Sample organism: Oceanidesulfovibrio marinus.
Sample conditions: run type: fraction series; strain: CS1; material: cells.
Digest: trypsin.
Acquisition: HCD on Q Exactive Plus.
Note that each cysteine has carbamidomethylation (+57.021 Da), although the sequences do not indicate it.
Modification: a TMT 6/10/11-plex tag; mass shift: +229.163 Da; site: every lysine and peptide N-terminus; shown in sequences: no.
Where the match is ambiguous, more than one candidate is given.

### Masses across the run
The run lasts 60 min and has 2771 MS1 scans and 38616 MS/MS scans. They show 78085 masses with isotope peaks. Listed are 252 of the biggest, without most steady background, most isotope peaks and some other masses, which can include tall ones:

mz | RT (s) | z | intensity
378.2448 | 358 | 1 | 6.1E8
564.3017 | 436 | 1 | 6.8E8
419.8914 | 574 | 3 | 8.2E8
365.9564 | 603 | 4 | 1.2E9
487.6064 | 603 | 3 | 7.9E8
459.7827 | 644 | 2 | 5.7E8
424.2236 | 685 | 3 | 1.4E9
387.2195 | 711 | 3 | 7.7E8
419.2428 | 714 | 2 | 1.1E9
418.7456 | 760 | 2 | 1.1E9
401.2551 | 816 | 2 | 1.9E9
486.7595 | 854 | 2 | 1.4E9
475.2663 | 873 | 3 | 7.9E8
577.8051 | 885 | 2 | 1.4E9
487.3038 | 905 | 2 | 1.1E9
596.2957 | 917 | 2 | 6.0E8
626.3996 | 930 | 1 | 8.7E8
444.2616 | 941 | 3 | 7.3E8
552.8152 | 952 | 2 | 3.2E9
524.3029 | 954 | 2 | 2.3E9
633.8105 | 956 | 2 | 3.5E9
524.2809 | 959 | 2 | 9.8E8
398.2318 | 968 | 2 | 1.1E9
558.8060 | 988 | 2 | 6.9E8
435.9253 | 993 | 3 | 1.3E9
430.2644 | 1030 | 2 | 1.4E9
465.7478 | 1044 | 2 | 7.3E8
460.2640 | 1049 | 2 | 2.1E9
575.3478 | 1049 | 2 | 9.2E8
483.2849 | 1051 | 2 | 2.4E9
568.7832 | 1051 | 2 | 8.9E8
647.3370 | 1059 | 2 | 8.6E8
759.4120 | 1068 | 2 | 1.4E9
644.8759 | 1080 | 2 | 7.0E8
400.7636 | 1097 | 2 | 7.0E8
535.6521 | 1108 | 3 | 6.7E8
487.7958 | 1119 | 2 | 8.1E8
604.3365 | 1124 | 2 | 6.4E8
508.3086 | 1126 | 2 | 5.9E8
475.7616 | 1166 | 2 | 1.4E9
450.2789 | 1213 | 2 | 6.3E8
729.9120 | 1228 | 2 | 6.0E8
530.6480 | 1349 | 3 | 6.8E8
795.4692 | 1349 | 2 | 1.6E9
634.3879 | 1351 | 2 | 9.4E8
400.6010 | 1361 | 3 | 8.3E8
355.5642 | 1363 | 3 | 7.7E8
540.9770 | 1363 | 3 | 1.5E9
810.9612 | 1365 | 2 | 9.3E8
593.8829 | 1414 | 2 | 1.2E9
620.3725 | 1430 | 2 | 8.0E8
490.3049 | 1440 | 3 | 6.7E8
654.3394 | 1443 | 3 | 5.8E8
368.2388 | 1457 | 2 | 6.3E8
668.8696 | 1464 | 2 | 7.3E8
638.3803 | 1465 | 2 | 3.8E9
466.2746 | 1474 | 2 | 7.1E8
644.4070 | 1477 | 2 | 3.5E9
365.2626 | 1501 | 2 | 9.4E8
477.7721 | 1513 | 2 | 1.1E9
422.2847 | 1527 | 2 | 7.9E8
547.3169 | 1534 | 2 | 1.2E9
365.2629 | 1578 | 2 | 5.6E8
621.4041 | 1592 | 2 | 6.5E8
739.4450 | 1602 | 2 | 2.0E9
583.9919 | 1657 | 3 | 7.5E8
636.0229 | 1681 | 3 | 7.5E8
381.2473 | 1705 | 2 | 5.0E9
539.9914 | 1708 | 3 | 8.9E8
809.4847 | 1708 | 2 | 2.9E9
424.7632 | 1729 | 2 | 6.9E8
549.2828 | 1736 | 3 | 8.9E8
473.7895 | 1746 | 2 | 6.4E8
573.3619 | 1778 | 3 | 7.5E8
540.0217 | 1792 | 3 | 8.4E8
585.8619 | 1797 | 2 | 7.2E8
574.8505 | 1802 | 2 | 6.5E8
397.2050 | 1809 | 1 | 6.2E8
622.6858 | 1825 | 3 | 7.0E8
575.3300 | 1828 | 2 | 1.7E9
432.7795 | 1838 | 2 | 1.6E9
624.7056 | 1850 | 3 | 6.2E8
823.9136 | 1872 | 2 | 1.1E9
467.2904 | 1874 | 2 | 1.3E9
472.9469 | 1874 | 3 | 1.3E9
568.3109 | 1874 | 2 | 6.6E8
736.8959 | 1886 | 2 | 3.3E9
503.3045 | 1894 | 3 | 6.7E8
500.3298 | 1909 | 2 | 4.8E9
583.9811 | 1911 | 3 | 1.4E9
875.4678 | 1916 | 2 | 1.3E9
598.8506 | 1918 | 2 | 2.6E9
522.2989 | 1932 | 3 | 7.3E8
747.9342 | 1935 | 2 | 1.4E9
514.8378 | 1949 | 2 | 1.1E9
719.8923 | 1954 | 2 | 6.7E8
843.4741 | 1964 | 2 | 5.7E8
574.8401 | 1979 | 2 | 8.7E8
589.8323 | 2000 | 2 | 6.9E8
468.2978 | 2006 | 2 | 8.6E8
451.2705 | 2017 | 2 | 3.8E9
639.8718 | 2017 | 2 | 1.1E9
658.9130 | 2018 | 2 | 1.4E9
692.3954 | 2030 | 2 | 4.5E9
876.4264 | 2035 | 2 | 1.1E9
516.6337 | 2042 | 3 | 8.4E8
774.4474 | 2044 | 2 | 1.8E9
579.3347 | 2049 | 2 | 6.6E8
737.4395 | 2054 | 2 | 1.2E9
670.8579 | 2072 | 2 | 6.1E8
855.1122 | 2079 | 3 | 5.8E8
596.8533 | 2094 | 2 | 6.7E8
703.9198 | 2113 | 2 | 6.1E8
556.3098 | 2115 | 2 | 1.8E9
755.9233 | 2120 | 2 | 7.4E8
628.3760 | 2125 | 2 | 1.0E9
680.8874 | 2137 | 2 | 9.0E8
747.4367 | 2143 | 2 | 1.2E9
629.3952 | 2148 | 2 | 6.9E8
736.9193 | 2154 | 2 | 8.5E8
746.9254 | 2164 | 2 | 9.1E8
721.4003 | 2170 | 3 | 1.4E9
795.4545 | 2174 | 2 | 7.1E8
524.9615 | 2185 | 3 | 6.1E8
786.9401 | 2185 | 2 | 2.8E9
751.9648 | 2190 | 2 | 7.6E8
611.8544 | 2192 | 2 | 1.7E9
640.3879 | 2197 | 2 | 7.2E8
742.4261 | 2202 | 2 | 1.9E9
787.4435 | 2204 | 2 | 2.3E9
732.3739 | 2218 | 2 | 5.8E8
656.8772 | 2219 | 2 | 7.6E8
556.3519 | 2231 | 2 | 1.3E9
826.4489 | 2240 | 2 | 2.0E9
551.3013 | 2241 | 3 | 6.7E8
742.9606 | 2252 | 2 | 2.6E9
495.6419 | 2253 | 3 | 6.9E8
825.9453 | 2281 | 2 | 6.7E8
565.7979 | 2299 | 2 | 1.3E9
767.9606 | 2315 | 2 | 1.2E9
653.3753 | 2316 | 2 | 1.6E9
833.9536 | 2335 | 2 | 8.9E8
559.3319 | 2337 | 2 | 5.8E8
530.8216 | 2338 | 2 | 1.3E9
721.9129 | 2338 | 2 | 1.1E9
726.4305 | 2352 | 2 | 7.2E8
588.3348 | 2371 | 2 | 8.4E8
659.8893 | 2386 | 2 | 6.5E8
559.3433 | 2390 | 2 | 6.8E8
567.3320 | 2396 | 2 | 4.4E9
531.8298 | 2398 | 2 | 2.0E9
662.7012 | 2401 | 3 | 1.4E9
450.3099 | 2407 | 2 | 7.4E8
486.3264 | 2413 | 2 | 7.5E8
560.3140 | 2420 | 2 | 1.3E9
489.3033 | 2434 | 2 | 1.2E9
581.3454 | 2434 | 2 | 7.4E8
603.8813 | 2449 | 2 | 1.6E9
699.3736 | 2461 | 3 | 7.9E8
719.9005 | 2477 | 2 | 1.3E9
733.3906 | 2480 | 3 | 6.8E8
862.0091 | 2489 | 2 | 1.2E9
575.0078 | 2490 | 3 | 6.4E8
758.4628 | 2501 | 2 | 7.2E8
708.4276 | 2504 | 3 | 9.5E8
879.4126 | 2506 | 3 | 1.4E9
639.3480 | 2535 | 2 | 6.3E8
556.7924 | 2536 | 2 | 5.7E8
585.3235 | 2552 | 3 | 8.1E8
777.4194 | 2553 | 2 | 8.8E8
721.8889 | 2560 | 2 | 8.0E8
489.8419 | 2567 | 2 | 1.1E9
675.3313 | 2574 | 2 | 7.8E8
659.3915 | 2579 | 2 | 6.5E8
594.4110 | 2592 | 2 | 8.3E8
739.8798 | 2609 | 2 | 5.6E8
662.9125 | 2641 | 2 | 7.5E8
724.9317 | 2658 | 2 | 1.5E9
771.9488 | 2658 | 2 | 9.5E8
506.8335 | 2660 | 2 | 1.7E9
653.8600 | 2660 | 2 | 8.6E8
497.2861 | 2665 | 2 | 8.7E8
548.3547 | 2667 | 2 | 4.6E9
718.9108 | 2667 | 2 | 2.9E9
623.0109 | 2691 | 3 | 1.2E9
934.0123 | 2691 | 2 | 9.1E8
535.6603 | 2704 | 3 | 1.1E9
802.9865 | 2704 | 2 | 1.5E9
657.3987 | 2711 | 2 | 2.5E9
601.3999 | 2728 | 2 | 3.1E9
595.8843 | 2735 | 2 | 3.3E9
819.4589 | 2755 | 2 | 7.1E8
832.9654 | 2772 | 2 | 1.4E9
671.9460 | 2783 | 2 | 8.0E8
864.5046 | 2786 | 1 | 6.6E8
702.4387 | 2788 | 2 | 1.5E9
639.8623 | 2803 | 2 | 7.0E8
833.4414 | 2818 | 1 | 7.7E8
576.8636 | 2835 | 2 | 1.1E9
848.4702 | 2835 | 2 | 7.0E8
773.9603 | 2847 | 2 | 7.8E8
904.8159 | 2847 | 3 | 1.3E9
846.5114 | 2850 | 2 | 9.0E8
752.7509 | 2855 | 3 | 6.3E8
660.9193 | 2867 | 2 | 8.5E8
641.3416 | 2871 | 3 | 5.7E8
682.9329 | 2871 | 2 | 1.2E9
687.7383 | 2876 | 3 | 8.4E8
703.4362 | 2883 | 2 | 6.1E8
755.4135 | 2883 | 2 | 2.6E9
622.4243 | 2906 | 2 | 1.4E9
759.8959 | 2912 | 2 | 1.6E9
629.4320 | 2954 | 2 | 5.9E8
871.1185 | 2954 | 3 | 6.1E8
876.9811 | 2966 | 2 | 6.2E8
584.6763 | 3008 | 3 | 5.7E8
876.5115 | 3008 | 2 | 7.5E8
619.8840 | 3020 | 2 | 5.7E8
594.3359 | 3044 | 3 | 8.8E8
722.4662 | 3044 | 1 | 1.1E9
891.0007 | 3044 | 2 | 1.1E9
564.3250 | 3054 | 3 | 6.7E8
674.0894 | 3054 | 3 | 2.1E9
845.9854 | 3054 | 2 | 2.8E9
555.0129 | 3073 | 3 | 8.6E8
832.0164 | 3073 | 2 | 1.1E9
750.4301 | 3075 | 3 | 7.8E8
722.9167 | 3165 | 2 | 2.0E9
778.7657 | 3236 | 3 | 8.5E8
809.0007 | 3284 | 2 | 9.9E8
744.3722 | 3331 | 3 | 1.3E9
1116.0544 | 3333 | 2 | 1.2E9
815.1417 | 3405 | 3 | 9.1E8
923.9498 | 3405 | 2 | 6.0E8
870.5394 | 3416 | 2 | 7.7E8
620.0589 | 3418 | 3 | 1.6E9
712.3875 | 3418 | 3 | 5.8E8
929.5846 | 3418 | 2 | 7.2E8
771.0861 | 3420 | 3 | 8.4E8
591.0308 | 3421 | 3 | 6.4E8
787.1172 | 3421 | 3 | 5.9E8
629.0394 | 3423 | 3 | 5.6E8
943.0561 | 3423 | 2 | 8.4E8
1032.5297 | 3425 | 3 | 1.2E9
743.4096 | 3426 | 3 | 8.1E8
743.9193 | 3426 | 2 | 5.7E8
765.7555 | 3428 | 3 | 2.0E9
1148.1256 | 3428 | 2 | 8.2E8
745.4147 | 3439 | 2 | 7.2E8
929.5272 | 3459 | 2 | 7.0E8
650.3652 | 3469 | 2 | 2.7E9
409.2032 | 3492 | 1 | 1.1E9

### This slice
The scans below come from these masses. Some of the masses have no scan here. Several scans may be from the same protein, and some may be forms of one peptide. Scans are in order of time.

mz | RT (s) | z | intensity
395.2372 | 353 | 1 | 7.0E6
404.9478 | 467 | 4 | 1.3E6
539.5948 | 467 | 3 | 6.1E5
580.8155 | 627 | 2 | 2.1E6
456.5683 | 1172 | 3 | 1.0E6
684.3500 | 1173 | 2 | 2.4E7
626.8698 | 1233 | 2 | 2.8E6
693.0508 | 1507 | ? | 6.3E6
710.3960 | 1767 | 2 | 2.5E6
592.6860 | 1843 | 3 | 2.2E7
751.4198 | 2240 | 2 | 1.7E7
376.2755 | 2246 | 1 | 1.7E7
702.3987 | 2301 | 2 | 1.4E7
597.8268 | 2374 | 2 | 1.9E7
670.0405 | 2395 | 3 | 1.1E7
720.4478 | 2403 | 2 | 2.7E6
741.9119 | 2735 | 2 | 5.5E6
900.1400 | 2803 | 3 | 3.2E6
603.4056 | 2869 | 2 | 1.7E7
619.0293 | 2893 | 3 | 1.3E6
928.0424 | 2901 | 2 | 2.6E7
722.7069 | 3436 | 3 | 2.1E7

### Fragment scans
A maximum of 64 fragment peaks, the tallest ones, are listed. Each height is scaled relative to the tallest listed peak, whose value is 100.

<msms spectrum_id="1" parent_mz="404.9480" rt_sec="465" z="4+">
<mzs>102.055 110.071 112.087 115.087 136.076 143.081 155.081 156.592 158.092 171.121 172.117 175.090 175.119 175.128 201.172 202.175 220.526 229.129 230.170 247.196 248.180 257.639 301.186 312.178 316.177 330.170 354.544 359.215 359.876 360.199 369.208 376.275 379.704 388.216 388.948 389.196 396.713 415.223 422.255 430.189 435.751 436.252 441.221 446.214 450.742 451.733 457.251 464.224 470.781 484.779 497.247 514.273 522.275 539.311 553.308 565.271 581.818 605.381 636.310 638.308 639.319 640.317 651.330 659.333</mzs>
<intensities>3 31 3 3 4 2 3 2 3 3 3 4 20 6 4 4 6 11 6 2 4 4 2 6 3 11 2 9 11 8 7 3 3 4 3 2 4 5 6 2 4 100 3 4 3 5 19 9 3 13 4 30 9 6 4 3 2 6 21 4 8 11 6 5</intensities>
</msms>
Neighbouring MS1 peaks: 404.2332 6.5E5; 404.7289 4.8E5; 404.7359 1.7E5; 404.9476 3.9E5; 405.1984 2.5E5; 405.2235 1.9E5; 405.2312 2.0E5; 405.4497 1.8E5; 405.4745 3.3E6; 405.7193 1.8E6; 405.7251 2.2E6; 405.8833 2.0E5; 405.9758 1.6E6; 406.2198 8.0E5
Potential peptides: {"YEHVAAEM[Oxidation]EHR": "99%"}
From: MBOAT family protein (DQK91_09135, A0A6P1ZJD3)
Explained peaks: 102.055 [E immonium], 110.071 [H immonium], 112.087 [R-NH3 immonium], 136.076 [Y immonium], 156.592 [y2++], 158.092 [y1-NH3], 175.119 [y1], 230.170 [whole tag], 312.178 [y2], 330.170 [b3++], 379.704 [b4++], 388.948 [parent-CH4SO++++], 389.196 [parent-CH4SO++++ isotope], 415.223 [b5++], 430.189 [y7++], 441.221 [y3], 450.742 [b6++], 522.275 [b2], 659.333 [b3]

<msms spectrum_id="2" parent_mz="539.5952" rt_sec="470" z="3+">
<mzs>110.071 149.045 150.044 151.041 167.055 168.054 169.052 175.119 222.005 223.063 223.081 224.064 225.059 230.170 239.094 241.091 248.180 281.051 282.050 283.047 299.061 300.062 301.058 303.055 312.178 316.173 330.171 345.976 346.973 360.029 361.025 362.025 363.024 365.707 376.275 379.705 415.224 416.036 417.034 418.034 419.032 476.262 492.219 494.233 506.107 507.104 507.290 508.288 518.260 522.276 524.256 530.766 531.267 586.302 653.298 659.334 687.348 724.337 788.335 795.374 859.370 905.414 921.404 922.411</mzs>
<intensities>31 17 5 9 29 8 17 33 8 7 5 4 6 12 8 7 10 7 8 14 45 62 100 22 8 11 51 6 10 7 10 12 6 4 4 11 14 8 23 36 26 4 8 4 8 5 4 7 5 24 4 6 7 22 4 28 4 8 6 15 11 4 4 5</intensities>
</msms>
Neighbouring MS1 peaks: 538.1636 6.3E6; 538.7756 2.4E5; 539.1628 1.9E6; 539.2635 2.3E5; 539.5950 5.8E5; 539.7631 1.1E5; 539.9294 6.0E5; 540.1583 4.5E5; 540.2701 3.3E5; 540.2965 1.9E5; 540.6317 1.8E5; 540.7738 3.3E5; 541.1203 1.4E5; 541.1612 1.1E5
The same neutral mass as scan 1, in a different charge state and at about the same time. The peaks in common include scan 1's b2, b3, b3++, b4++, b5++, y1 and y2.
Potential peptides: {"YEHVAAEM[Oxidation]EHR": "99%"}
From: MBOAT family protein (DQK91_09135, A0A6P1ZJD3)
Explained peaks: 110.071 [H immonium], 175.119 [y1], 230.170 [whole tag], 312.178 [y2], 330.171 [b3++], 379.705 [b4++], 415.224 [b5++], 518.260 [parent-CH4SO+++], 522.276 [b2], 524.256 [y4-CH4SO], 653.298 [b9++], 659.334 [b3], 724.337 [y6-CH4SO], 788.335 [y6], 795.374 [y7-CH4SO], 859.370 [y7]

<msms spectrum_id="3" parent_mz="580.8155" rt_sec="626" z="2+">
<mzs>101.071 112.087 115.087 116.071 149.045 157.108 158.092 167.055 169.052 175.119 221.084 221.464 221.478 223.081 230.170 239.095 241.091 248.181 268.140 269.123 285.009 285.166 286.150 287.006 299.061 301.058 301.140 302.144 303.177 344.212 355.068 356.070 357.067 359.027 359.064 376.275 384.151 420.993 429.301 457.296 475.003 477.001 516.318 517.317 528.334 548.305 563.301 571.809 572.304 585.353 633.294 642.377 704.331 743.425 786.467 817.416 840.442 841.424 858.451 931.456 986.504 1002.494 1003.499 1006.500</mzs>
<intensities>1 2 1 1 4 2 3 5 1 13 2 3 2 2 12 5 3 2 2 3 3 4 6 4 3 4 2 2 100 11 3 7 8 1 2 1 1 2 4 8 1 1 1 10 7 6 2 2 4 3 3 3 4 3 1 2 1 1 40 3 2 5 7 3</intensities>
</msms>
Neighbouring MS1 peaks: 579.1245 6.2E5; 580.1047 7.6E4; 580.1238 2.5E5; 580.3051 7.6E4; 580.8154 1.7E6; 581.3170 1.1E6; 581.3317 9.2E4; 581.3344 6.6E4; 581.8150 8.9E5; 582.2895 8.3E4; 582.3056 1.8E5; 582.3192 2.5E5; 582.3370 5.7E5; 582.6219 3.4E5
Potential peptides: {"NLAGGTDQR": "99%"}
From: Translocation protein TolB (DQK91_09460, A0A6P1ZGY7)
Explained peaks: 101.071 [Q immonium], 112.087 [R-NH3 immonium], 157.108 [y1-H2O], 158.092 [y1-NH3], 175.119 [y1], 230.170 [whole tag], 285.166 [y2-H2O], 286.150 [y2-NH3], 303.177 [y2], 344.212 [b1], 429.301 [a2], 457.296 [b2], 528.334 [b3], 571.809 [parent-H2O++], 572.304 [parent-NH3++], 585.353 [b4], 633.294 [y6], 642.377 [b5], 704.331 [y7], 743.425 [b6], 817.416 [y8], 840.442 [b7-H2O], 841.424 [b7-NH3], 858.451 [b7], 986.504 [b8]

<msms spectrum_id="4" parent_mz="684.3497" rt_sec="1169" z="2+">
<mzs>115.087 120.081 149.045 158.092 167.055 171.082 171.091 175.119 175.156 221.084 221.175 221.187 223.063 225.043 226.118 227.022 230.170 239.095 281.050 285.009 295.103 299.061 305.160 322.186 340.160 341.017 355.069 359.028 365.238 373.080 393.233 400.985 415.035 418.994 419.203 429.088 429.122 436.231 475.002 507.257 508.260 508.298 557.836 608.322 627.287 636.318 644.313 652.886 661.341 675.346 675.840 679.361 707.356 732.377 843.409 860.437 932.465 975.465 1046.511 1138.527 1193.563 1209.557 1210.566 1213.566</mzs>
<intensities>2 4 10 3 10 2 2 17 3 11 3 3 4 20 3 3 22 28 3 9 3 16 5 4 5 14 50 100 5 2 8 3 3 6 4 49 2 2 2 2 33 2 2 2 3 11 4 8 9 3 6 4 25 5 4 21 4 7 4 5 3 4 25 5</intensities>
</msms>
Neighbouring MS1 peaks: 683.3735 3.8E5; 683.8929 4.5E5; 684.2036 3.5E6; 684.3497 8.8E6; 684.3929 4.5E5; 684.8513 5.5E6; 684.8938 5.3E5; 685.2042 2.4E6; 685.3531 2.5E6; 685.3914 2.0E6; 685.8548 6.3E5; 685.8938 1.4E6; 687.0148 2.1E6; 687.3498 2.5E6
Potential peptides: {"YDQAPQNFR": "99%"}
From: Uncharacterized protein (E8L03_20605, A0ABX6NKF5)
Explained peaks: 120.081 [F immonium], 158.092 [y1-NH3], 175.119 [y1], 230.170 [whole tag], 305.160 [y2-NH3], 322.186 [y2], 340.160 [int(PQN)], 365.238 [a1], 393.233 [b1], 419.203 [y3-NH3], 436.231 [y3], 508.260 [b2], 608.322 [a3], 636.318 [b3], 644.313 [y5-NH3], 661.341 [y5], 675.346 [parent-H2O++], 675.840 [parent-NH3++], 679.361 [a4], 707.356 [b4], 732.377 [y6], 843.409 [y7-NH3], 860.437 [y7], 932.465 [b6], 975.465 [y8], 1046.511 [b7]

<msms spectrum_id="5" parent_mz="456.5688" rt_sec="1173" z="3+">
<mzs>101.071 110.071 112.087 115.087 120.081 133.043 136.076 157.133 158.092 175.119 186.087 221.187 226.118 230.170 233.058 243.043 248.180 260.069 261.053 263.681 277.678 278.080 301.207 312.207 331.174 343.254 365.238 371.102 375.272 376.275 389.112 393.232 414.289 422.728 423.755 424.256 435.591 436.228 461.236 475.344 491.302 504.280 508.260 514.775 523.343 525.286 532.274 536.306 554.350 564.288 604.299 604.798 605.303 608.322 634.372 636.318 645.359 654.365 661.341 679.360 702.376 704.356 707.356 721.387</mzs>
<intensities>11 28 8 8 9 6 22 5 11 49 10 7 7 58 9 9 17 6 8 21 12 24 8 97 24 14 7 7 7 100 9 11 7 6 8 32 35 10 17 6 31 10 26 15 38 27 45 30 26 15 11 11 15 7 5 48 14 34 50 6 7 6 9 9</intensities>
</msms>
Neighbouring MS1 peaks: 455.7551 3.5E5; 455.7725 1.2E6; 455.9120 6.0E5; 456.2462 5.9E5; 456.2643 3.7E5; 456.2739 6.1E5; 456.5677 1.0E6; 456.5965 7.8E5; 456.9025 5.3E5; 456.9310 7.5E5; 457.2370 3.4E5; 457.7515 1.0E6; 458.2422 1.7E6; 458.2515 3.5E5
Same neutral mass as scan 4, in a different charge state and at about the same time. The peaks in common include scan 4's b1, b2, b3, b4, y1, y3 and y5.
Potential peptides: {"YDQAPQNFR": "99%"}
From: Uncharacterized protein (E8L03_20605, A0ABX6NKF5)
Explained peaks: 101.071 [Q immonium], 112.087 [R-NH3 immonium], 120.081 [F immonium], 136.076 [Y immonium], 158.092 [y1-NH3], 175.119 [y1], 230.170 [whole tag], 331.174 [y5++], 365.238 [a1], 393.232 [b1], 436.228 [y3], 508.260 [b2], 564.288 [y4], 608.322 [a3], 636.318 [b3], 661.341 [y5], 679.360 [a4], 707.356 [b4]

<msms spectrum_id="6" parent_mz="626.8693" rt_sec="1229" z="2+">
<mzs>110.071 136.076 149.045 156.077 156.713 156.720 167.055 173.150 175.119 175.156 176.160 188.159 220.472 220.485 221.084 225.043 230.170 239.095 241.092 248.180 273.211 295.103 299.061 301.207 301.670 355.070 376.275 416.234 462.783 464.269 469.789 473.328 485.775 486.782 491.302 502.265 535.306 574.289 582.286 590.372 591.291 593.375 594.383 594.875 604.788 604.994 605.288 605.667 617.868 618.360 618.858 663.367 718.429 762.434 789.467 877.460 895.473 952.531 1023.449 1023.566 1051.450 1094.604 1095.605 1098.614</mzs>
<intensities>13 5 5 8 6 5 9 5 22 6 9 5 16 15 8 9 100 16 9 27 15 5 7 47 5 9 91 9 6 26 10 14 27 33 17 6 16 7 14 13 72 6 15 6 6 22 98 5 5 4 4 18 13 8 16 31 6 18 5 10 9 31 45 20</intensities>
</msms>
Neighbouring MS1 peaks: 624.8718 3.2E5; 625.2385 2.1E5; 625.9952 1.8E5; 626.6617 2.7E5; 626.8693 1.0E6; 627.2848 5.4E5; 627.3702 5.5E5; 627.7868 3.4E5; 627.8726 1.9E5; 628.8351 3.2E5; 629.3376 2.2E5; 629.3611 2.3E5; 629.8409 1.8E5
Potential peptides: {"AYAQVDK": "99%"}
From: Translocation protein TolB (DQK91_09460, A0A6P1ZGY7)
Explained peaks: 136.076 [Y immonium], 230.170 [whole tag], 273.211 [a1], 301.207 [b1], 376.275 [y1], 464.269 [b2], 491.302 [y2], 535.306 [b3], 590.372 [y3], 617.868 [parent-H2O++], 618.360 [parent-NH3++], 618.858 [parent-NH3++ isotope], 663.367 [b4], 718.429 [y4], 762.434 [b5], 789.467 [y5], 877.460 [b6], 952.531 [y6]

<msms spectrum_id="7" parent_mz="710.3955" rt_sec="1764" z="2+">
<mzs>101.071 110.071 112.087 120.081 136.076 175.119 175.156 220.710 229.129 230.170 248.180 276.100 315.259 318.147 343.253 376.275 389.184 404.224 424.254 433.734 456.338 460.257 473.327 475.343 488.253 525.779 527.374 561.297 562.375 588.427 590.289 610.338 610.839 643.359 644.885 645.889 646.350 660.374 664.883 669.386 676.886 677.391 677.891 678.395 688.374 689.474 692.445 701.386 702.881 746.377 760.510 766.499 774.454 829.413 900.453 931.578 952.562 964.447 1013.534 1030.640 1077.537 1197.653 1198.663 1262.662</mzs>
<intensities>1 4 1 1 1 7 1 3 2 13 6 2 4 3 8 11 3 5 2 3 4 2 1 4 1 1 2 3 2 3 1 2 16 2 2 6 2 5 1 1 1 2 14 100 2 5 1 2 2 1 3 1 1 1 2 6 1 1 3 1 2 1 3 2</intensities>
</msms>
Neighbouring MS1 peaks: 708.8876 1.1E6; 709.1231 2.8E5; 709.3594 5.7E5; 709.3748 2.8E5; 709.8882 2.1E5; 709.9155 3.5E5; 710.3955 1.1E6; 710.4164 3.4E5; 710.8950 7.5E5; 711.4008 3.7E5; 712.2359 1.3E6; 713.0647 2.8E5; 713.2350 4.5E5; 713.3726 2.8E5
Potential peptides: {"LLAM[Oxidation]GVGESAAR": "90%"}
From: Uncharacterized protein (E8L03_20605, A0ABX6NKF5)
Explained peaks: 112.087 [R-NH3 immonium], 175.119 [y1], 229.129 [y2-NH3], 230.170 [whole tag], 315.259 [a1], 343.253 [b1], 404.224 [y4], 456.338 [b2], 527.374 [b3], 590.289 [y6], 678.395 [parent-CH4SO++], 701.386 [parent-H2O++], 746.377 [y8], 766.499 [b6-CH4SO], 829.413 [y9-CH4SO], 900.453 [y10-CH4SO], 952.562 [b8-CH4SO], 964.447 [y10], 1013.534 [y11-CH4SO], 1077.537 [y11]

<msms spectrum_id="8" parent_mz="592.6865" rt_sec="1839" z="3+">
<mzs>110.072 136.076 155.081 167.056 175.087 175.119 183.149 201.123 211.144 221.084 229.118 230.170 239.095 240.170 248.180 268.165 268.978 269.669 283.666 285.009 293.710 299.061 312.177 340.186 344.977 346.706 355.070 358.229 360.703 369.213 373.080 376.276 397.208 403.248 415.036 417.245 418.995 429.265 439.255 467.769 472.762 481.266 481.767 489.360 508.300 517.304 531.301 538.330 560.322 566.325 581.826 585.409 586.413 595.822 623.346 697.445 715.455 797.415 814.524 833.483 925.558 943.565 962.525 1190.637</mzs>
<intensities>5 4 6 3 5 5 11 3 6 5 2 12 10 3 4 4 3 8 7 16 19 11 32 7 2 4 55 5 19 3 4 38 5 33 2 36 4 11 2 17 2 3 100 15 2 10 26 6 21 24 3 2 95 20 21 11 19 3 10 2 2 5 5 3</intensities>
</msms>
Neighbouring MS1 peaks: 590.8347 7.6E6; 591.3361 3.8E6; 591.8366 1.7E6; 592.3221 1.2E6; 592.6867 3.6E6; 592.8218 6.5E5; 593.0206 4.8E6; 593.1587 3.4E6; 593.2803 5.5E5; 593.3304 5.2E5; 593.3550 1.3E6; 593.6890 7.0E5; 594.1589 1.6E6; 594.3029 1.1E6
Potential peptides: {"QAHGPLEVEPLK": "99%"}
From: Uncharacterized protein (DQK91_03445, A0A6P1ZJ60)
Explained peaks: 110.072 [H immonium], 155.081 [int(GP)], 183.149 [int(PL-CO)], 201.123 [int(EV-CO)], 211.144 [int(PL)], 229.118 [int(EV)], 230.170 [whole tag], 268.165 [int(GPL)], 283.666 [b3++], 293.710 [y3++], 312.177 [b4++], 340.186 [int(PLE)], 358.229 [b1], 360.703 [b5++], 376.276 [y1], 397.208 [int(GPLE)], 417.245 [b6++], 429.265 [b2], 439.255 [int(PLEV)], 472.762 [b7-H2O++], 481.767 [b7++], 489.360 [y2], 531.301 [b8++], 538.330 [a3], 566.325 [b3], 586.413 [y3], 595.822 [b9++], 623.346 [b4], 697.445 [y4-H2O], 715.455 [y4], 814.524 [y5], 833.483 [b6], 925.558 [y6-H2O], 943.565 [y6], 962.525 [b7], 1190.637 [b9]

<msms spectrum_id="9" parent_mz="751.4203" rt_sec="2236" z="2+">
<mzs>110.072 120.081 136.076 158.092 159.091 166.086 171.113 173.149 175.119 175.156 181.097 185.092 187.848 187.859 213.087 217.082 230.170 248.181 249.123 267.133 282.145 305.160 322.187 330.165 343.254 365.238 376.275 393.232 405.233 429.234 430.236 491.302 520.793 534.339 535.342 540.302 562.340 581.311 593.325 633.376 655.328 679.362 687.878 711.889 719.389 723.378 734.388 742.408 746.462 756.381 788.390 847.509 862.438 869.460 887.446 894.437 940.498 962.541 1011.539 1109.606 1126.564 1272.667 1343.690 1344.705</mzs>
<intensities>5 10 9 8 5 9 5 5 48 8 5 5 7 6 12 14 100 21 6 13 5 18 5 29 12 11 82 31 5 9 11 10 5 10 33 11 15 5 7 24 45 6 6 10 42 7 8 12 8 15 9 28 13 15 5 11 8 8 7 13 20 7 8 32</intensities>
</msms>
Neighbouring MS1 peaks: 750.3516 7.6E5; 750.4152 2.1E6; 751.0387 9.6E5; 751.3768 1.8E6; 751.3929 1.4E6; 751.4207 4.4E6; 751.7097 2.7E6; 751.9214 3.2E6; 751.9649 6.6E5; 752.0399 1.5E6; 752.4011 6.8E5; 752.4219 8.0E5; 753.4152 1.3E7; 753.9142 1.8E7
Potential peptides: {"YFDTIAADK": "99%"}
From: Uncharacterized protein (E8L03_20605, A0ABX6NKF5)
Explained peaks: 120.081 [F immonium], 136.076 [Y immonium], 230.170 [whole tag], 330.165 [int(DTI)], 365.238 [a1], 376.275 [y1], 393.232 [b1], 491.302 [y2], 540.302 [b2], 562.340 [y3], 633.376 [y4], 655.328 [b3], 742.408 [parent-H2O++], 746.462 [y5], 756.381 [b4], 847.509 [y6], 869.460 [b5], 940.498 [b6], 962.541 [y7], 1011.539 [b7], 1109.606 [y8], 1126.564 [b8]

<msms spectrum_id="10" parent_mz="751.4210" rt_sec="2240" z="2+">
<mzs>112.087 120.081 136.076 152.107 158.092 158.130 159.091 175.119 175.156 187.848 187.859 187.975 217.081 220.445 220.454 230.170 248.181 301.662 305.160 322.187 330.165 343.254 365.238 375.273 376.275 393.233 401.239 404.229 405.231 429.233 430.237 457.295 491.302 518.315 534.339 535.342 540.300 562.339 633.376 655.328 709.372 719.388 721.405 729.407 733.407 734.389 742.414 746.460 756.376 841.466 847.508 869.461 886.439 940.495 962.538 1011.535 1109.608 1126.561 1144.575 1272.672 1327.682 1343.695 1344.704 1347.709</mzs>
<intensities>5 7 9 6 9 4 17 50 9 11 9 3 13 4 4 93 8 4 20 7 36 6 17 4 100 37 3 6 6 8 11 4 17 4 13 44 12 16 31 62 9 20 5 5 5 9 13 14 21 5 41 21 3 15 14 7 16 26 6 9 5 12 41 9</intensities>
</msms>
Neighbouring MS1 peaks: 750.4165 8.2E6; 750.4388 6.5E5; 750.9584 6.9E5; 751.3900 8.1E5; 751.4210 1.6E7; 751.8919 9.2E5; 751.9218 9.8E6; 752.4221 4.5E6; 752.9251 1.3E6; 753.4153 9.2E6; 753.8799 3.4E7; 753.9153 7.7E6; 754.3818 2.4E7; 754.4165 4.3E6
Same precursor as scan 9 and at about the same time. The peaks in common include scan 9's y1, y2, y3, y4, y5, y6, y7 and y8.
Potential peptides: {"YFDTIAADK": "99%"}
From: Uncharacterized protein (E8L03_20605, A0ABX6NKF5)
Explained peaks: 120.081 [F immonium], 136.076 [Y immonium], 217.081 [int(DT)], 230.170 [whole tag], 330.165 [int(DTI)], 365.238 [a1], 376.275 [y1], 393.233 [b1], 491.302 [y2], 540.300 [b2], 562.339 [y3], 633.376 [y4], 655.328 [b3], 742.414 [parent-H2O++], 746.460 [y5], 756.376 [b4], 841.466 [a5], 847.508 [y6], 869.461 [b5], 940.495 [b6], 962.538 [y7], 1011.535 [b7], 1109.608 [y8], 1126.561 [b8]

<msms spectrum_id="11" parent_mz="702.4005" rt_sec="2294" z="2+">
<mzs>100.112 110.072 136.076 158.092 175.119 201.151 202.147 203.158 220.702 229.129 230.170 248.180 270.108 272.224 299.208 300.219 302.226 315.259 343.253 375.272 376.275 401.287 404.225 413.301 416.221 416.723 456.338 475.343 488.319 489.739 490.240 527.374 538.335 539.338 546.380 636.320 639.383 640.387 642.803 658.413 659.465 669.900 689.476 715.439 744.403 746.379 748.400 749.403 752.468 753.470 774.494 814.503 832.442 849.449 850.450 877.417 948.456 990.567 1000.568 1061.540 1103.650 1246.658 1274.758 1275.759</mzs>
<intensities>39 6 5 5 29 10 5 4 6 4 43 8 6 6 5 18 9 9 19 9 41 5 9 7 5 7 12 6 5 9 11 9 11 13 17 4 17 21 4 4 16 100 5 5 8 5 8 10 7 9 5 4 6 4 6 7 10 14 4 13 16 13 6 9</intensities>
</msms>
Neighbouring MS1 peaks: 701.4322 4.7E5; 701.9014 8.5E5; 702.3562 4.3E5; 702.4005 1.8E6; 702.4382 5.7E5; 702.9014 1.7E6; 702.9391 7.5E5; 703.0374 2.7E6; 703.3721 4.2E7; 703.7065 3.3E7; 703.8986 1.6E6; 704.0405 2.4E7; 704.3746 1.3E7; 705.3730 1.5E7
Relative to scan 7, this peptide measures about 15.99 Da lighter. Recurring here: that scan's b1, b2, b3, y1, y4 and y8. Shifted by that mass: that scan's y10 to 948.456, y11 to 1061.540.
Potential peptides: {"LLAMGVGESAAR": "99%"}
From: Uncharacterized protein (E8L03_20605, A0ABX6NKF5)
Explained peaks: 158.092 [y1-NH3], 175.119 [y1], 229.129 [y2-NH3], 230.170 [whole tag], 315.259 [a1], 343.253 [b1], 404.225 [y4], 456.338 [b2], 527.374 [b3], 658.413 [b4], 715.439 [b5], 746.379 [y8], 814.503 [b6], 877.417 [y9], 948.456 [y10], 1000.568 [b8], 1061.540 [y11]
Another precursor seems to contribute: YADGLTM[Oxidation]ADTAITYK, charge 3, m/z 703.37; its peaks: 376.275 [y1], 539.338 [y2], 636.320 [b4], 640.387 [y3], 749.403 [b5], 753.470 [y4], 850.450 [b6]

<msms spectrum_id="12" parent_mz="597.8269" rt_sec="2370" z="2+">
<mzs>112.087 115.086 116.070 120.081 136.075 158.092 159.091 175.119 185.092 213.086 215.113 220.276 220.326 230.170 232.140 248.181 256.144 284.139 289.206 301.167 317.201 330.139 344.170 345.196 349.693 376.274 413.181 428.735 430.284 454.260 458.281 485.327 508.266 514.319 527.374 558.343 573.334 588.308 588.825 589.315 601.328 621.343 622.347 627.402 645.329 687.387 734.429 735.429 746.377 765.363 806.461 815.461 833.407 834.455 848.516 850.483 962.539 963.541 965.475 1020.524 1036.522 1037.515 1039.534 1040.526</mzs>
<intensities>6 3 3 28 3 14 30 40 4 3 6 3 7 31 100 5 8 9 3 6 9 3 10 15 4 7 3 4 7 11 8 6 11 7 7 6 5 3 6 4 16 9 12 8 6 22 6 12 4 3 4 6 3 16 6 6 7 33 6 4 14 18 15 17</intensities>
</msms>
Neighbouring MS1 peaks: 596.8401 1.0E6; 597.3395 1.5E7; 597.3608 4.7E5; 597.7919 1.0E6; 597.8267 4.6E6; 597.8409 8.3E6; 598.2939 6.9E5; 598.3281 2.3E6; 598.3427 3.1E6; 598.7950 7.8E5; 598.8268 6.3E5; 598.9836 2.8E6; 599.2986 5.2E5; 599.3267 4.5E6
Potential peptides: {"SLQEFWR": "98%"}
From: MBOAT family protein (DQK91_09135, A0A6P1ZJD3)
Explained peaks: 112.087 [R-NH3 immonium], 120.081 [F immonium], 158.092 [y1-NH3], 159.091 [W immonium], 175.119 [y1], 230.170 [whole tag], 289.206 [a1], 317.201 [b1], 344.170 [y2-NH3], 430.284 [b2], 508.266 [y3], 558.343 [b3], 588.825 [parent-H2O++], 589.315 [parent-NH3++], 687.387 [b4], 765.363 [y5], 806.461 [a5], 834.455 [b5], 1020.524 [b6]
Another precursor seems to contribute: DLYLLDGR, charge 2, m/z 597.34; its peaks: 232.140 [y2], 458.281 [b2], 573.334 [y5], 621.343 [b3], 734.429 [b4], 962.539 [b6]

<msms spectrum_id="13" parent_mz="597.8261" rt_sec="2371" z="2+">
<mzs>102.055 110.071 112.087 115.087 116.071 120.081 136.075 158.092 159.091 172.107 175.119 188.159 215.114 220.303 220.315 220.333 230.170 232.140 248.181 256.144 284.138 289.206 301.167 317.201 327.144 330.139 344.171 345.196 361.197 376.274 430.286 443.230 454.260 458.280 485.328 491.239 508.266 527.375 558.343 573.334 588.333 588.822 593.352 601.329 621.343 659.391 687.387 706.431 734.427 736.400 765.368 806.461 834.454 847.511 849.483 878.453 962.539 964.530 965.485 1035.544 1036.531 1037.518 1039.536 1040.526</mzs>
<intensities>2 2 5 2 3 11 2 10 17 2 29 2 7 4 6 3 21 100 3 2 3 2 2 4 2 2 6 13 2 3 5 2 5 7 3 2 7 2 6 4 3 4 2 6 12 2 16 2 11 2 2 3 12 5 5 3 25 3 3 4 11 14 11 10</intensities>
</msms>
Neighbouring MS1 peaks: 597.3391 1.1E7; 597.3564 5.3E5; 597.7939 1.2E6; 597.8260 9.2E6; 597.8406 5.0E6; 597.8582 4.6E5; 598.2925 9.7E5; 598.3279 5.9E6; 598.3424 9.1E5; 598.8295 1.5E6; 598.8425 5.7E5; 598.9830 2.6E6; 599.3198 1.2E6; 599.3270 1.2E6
Same precursor as scan 12 and at about the same time. Shared peaks include scan 12's b1, b2, b3, b4, b5, y1, y3 and y5.
Potential peptides: {"SLQEFWR": "99%"}
From: MBOAT family protein (DQK91_09135, A0A6P1ZJD3)
Explained peaks: 102.055 [E immonium], 112.087 [R-NH3 immonium], 120.081 [F immonium], 158.092 [y1-NH3], 159.091 [W immonium], 175.119 [y1], 230.170 [whole tag], 289.206 [a1], 317.201 [b1], 344.171 [y2-NH3], 361.197 [y2], 430.286 [b2], 491.239 [y3-NH3], 508.266 [y3], 558.343 [b3], 588.822 [parent-H2O++], 659.391 [a4], 687.387 [b4], 765.368 [y5], 806.461 [a5], 834.454 [b5], 878.453 [y6]
Another precursor seems to contribute: DLYLLDGR, charge 2, m/z 597.34; its peaks: 232.140 [y2], 458.280 [b2], 573.334 [y5], 621.343 [b3], 734.427 [b4], 736.400 [y6], 847.511 [b5], 849.483 [y7], 962.539 [b6]

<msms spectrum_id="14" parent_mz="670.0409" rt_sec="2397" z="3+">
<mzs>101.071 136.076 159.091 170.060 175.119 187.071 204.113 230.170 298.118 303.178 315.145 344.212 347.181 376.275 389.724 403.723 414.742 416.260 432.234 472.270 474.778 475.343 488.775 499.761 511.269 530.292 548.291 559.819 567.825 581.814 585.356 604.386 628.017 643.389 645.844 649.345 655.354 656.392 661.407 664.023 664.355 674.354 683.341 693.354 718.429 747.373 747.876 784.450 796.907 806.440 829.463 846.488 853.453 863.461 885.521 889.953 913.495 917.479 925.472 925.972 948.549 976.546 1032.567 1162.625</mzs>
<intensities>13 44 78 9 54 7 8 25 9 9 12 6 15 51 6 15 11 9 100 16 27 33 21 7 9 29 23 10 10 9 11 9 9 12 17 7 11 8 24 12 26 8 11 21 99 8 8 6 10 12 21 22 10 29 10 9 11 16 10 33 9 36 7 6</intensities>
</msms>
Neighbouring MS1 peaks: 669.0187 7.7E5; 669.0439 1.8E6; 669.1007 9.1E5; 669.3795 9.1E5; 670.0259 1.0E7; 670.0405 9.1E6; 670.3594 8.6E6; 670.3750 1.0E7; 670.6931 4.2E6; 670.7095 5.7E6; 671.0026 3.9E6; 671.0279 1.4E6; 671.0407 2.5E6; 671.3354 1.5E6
Potential peptides: {"YHYLGLWQGGEVK": "99%"}
From: Translocation protein TolB (DQK91_09460, A0A6P1ZGY7)
Explained peaks: 101.071 [Q immonium], 136.076 [Y immonium], 159.091 [W immonium], 187.071 [int(GE)], 230.170 [whole tag], 315.145 [int(WQ)], 347.181 [b3++], 376.275 [y1], 403.723 [b4++], 414.742 [y6-H2O++], 432.234 [b5++], 475.343 [y2], 488.775 [b6++], 530.292 [b2], 581.814 [b7++], 604.386 [y3], 645.844 [b8++], 661.407 [y4], 674.354 [b9++], 693.354 [b3], 718.429 [y5], 806.440 [b4], 829.463 [y6-NH3], 846.488 [y6], 863.461 [b5], 948.549 [a6], 976.546 [b6], 1032.567 [y7], 1162.625 [b7]

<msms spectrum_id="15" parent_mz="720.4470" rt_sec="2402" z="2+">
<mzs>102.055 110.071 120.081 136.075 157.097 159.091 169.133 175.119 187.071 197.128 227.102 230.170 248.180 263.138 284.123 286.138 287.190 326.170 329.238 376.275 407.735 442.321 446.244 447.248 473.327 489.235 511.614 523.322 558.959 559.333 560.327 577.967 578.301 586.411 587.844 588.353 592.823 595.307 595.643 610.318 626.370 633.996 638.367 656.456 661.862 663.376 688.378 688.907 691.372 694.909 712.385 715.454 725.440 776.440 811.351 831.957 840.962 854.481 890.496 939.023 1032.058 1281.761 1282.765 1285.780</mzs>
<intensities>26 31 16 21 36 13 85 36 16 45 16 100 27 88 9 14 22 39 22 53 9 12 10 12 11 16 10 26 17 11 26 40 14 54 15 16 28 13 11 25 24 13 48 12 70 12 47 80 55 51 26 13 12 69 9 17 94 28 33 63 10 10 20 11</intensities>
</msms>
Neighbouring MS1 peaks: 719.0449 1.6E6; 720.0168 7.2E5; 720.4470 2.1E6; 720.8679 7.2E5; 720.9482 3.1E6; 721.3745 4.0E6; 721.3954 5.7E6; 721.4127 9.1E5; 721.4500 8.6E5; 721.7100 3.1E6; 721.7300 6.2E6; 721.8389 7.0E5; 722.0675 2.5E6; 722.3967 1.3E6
Relative to scan 8, the neutral mass is about 336.16 Da lighter. Recurring here: that scan's y1, y3 and y4. Moved by the same mass: that scan's b4 to 287.190 (b1 here), b7 to 626.370 (b4 here), b9 to 854.481 (b6 here).
Potential peptides: {"GPLEVEPLK": "70%"}
From: Uncharacterized protein (DQK91_03445, A0A6P1ZJ60), if the peptide is right
Explained peaks: 102.055 [E immonium], 230.170 [whole tag], 287.190 [b1], 376.275 [y1], 586.411 [y3], 626.370 [b4], 715.454 [y4], 725.440 [b5], 854.481 [b6]

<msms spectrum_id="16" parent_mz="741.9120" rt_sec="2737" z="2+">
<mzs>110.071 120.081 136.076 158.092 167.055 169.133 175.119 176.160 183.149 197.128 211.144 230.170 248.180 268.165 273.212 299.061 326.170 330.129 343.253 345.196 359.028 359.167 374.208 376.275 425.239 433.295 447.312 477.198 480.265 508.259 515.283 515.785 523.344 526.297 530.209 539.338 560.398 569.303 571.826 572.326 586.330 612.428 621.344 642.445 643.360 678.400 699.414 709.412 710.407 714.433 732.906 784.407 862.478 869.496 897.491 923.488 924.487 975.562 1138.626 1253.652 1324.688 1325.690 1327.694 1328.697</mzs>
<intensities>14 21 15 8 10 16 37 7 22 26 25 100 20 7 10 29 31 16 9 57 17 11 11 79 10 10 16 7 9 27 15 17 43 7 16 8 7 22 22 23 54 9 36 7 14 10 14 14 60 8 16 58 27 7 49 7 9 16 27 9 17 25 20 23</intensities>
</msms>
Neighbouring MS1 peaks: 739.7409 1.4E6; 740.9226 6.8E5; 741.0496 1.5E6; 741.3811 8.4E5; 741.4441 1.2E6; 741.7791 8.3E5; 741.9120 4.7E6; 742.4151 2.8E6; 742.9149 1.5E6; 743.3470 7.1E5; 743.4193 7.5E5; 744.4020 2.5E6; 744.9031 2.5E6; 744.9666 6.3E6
Potential peptides: {"DYLYIPLGGSR": "99%"}
From: MBOAT family protein (DQK91_09135, A0A6P1ZJD3)
Explained peaks: 136.076 [Y immonium], 158.092 [y1-NH3], 175.119 [y1], 230.170 [whole tag], 268.165 [int(PLG)], 345.196 [b1], 359.167 [y4-NH3], 374.208 [int(YIP)], 480.265 [a2], 508.259 [b2], 569.303 [y6-NH3], 586.330 [y6], 621.344 [b3], 699.414 [y7], 732.906 [parent-H2O++], 784.407 [b4], 862.478 [y8], 869.496 [a5], 897.491 [b5], 975.562 [y9], 1138.626 [y10]

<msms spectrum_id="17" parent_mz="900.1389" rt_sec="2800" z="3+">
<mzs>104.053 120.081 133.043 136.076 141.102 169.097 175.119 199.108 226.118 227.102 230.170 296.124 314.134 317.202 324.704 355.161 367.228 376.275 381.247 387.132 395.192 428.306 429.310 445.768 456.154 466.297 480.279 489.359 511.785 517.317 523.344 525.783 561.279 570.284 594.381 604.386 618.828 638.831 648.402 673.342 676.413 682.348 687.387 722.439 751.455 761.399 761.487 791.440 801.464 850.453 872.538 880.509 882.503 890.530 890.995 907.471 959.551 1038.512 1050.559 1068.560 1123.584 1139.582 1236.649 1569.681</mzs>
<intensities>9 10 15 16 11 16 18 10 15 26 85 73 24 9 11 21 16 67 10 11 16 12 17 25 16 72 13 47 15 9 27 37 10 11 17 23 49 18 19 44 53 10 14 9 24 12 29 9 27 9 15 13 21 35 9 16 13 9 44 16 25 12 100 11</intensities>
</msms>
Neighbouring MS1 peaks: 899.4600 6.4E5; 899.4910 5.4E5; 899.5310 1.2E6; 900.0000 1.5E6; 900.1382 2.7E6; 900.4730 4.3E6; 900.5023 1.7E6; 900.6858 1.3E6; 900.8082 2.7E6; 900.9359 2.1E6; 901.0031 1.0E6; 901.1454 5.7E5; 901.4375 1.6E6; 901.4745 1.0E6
Potential peptides: unassigned

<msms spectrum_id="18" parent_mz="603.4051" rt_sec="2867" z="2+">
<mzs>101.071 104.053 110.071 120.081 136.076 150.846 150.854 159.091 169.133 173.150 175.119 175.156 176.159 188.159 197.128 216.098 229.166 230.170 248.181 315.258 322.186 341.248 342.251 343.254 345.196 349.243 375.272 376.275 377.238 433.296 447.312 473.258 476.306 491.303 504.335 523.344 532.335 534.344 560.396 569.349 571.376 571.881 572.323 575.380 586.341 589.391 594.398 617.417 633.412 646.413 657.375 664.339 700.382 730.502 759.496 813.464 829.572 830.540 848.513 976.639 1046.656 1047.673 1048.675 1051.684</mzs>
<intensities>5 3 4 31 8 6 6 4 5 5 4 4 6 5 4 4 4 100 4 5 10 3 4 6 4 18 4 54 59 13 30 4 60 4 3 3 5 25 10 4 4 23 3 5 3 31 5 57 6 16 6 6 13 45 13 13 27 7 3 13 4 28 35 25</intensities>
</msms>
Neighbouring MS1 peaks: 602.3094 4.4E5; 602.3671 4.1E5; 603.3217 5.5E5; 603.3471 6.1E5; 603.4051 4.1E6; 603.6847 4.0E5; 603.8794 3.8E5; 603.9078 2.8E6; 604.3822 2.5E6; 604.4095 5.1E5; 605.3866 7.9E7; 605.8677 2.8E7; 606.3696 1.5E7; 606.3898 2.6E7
Potential peptides: {"FVIGLAK": "99%"}
From: MBOAT family protein (DQK91_09135, A0A6P1ZJD3)
Explained peaks: 120.081 [F immonium], 230.170 [whole tag], 349.243 [a1], 376.275 [y1], 377.238 [b1], 447.312 [y2], 476.306 [b2], 560.396 [y3], 571.376 [b3-H2O], 589.391 [b3], 594.398 [parent-H2O++], 617.417 [y4], 646.413 [b4], 730.502 [y5], 759.496 [b5], 829.572 [y6], 830.540 [b6]
Another precursor seems to contribute: GADLAVDCLGGLDFR, charge 3, m/z 603.31; its peaks: 175.119 [y1], 322.186 [y2], 473.258 [b3], 586.341 [b4], 657.375 [b5], 664.339 [y6]

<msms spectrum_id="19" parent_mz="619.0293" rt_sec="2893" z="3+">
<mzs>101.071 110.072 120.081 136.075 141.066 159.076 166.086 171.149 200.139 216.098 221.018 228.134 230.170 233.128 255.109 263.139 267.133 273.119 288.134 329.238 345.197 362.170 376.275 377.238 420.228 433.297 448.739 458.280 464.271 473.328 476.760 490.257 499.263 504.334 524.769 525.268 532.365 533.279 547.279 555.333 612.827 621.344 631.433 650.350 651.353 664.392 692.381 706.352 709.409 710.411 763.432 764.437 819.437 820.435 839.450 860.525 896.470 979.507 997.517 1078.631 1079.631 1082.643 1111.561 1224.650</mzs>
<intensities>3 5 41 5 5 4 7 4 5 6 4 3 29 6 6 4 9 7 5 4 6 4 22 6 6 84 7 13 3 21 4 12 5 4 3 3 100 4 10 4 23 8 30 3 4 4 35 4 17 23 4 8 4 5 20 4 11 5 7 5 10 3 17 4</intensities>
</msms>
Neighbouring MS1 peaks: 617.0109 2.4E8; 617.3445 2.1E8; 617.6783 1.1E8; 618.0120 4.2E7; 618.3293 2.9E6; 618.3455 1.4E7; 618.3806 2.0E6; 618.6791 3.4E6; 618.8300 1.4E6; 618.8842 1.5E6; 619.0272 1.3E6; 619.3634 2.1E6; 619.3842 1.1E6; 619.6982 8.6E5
Potential peptides: {"VYEAFGTNLVVGK": "95%"}
From: Translocation protein TolB (DQK91_09460, A0A6P1ZGY7)
Explained peaks: 120.081 [F immonium], 136.075 [Y immonium], 141.066 [int(GT-H2O)], 159.076 [int(GT)], 200.139 [int(NL-CO)], 216.098 [int(TN)], 228.134 [int(NL)], 230.170 [whole tag], 255.109 [int(GTN-H2O)], 273.119 [int(GTN)], 329.238 [b1], 376.275 [y1], 433.297 [y2], 532.365 [y3], 621.344 [b3], 631.433 [y4], 692.381 [b4], 839.450 [b5], 896.470 [b6], 979.507 [b7-H2O], 997.517 [b7], 1111.561 [b8], 1224.650 [b9]

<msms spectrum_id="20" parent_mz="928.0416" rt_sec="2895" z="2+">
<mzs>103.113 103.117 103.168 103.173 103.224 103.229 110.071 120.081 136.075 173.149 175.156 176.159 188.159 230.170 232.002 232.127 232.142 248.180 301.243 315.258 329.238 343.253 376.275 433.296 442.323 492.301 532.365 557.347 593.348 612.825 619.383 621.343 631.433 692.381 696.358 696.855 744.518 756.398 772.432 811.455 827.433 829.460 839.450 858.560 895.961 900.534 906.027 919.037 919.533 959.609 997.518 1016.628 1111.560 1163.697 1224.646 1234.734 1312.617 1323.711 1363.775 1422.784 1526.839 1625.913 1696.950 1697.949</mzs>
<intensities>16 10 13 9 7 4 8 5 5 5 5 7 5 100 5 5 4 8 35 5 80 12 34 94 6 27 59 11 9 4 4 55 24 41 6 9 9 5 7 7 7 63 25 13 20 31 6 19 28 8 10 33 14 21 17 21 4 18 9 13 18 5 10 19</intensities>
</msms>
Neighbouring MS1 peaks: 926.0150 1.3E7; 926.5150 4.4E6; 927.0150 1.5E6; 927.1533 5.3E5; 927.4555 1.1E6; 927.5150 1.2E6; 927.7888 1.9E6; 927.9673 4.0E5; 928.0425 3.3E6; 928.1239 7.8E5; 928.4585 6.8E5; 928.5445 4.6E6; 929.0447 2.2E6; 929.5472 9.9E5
The same neutral mass as scan 19, in a different charge state and at about the same time. Recurring here: scan 19's b5, b7, b8, b9, y1, y2, y3 and y4.
Potential peptides: {"VYEAFGTNLVVGK": "99%"}
From: Translocation protein TolB (DQK91_09460, A0A6P1ZGY7)
Explained peaks: 120.081 [F immonium], 136.075 [Y immonium], 230.170 [whole tag], 301.243 [a1], 329.238 [b1], 376.275 [y1], 433.296 [y2], 492.301 [b2], 532.365 [y3], 593.348 [a3], 621.343 [b3], 631.433 [y4], 692.381 [b4], 744.518 [y5], 811.455 [a5], 839.450 [b5], 858.560 [y6], 919.037 [parent-H2O++], 919.533 [parent-NH3++], 959.609 [y7], 997.518 [b7], 1016.628 [y8], 1111.560 [b8], 1163.697 [y9], 1224.646 [b9], 1234.734 [y10], 1323.711 [b10], 1363.775 [y11], 1422.784 [b11], 1526.839 [y12]

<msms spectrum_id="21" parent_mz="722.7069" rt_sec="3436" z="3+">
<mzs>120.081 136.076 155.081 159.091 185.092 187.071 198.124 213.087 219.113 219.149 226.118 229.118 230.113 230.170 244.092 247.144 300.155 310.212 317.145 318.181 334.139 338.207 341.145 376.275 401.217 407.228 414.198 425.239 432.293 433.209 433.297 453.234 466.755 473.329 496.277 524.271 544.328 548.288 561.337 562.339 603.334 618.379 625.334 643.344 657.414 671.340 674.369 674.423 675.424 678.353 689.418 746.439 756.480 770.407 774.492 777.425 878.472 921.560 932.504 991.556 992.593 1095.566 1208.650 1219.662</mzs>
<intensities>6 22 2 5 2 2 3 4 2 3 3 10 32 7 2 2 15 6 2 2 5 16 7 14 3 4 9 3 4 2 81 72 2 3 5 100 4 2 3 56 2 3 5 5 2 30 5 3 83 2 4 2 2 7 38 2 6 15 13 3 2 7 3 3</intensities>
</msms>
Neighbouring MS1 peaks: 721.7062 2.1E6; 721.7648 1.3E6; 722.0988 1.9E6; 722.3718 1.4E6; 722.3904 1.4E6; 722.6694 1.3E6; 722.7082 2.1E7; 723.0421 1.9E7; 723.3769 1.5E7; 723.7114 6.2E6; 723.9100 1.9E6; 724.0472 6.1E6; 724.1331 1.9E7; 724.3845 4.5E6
Potential peptides: {"FQLAGADYLLSTGWPSPN": "90%"}
From: Translocation protein TolB (DQK91_09460, A0A6P1ZGY7)
Explained peaks: 120.081 [F immonium], 136.076 [Y immonium], 159.091 [W immonium], 213.087 [y2-NH3], 230.113 [y2], 230.170 [whole tag], 317.145 [y3], 414.198 [y4], 618.379 [b3], 689.418 [b4], 746.439 [b5], 932.504 [b7], 1095.566 [b8], 1208.650 [b9]

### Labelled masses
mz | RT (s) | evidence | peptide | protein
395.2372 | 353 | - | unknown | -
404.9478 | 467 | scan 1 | YEHVAAEM[Oxidation]EHR | MBOAT family protein (A0A6P1ZJD3)
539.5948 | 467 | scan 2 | YEHVAAEM[Oxidation]EHR | MBOAT family protein (A0A6P1ZJD3)
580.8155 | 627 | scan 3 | NLAGGTDQR | Translocation protein TolB (A0A6P1ZGY7)
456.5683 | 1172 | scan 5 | YDQAPQNFR | Uncharacterized protein (A0ABX6NKF5)
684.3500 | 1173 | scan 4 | YDQAPQNFR | Uncharacterized protein (A0ABX6NKF5)
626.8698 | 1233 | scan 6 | AYAQVDK | Translocation protein TolB (A0A6P1ZGY7)
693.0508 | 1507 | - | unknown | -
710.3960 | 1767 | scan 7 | LLAM[Oxidation]GVGESAAR | Uncharacterized protein (A0ABX6NKF5)
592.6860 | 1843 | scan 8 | QAHGPLEVEPLK | Uncharacterized protein (A0A6P1ZJ60)
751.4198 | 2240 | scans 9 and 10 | YFDTIAADK | Uncharacterized protein (A0ABX6NKF5)
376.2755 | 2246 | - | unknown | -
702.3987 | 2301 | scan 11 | LLAMGVGESAAR | Uncharacterized protein (A0ABX6NKF5)
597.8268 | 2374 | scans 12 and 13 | SLQEFWR | MBOAT family protein (A0A6P1ZJD3)
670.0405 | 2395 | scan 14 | YHYLGLWQGGEVK | Translocation protein TolB (A0A6P1ZGY7)
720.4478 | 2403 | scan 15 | GPLEVEPLK (uncertain) | Uncharacterized protein (A0A6P1ZJ60), if the peptide is right
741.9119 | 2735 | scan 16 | DYLYIPLGGSR | MBOAT family protein (A0A6P1ZJD3)
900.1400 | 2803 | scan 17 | unknown | -
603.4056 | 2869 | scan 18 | FVIGLAK | MBOAT family protein (A0A6P1ZJD3)
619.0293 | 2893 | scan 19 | VYEAFGTNLVVGK | Translocation protein TolB (A0A6P1ZGY7)
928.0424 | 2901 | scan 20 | VYEAFGTNLVVGK | Translocation protein TolB (A0A6P1ZGY7)
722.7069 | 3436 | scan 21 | FQLAGADYLLSTGWPSPN | Translocation protein TolB (A0A6P1ZGY7)

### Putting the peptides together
- Scans 1, 2, 12, 13, 16 and 18: 4 peptides of MBOAT family protein (DQK91_09135, A0A6P1ZJD3). These scans cover residues 174-184, 198-204, 277-283 and 295-305 of its 478 residues.
- Scans 3, 6, 14, 19, 20 and 21: 5 peptides of Translocation protein TolB (DQK91_09460, A0A6P1ZGY7). These scans cover residues 92-109, 115-134, 218-230 and 310-318 of its 423 residues.
- Scans 4, 5, 7, 9, 10 and 11: 3 peptides of Uncharacterized protein (E8L03_20605, A0ABX6NKF5). These scans cover residues 22-30, 246-257 and 361-369 of its 401 residues.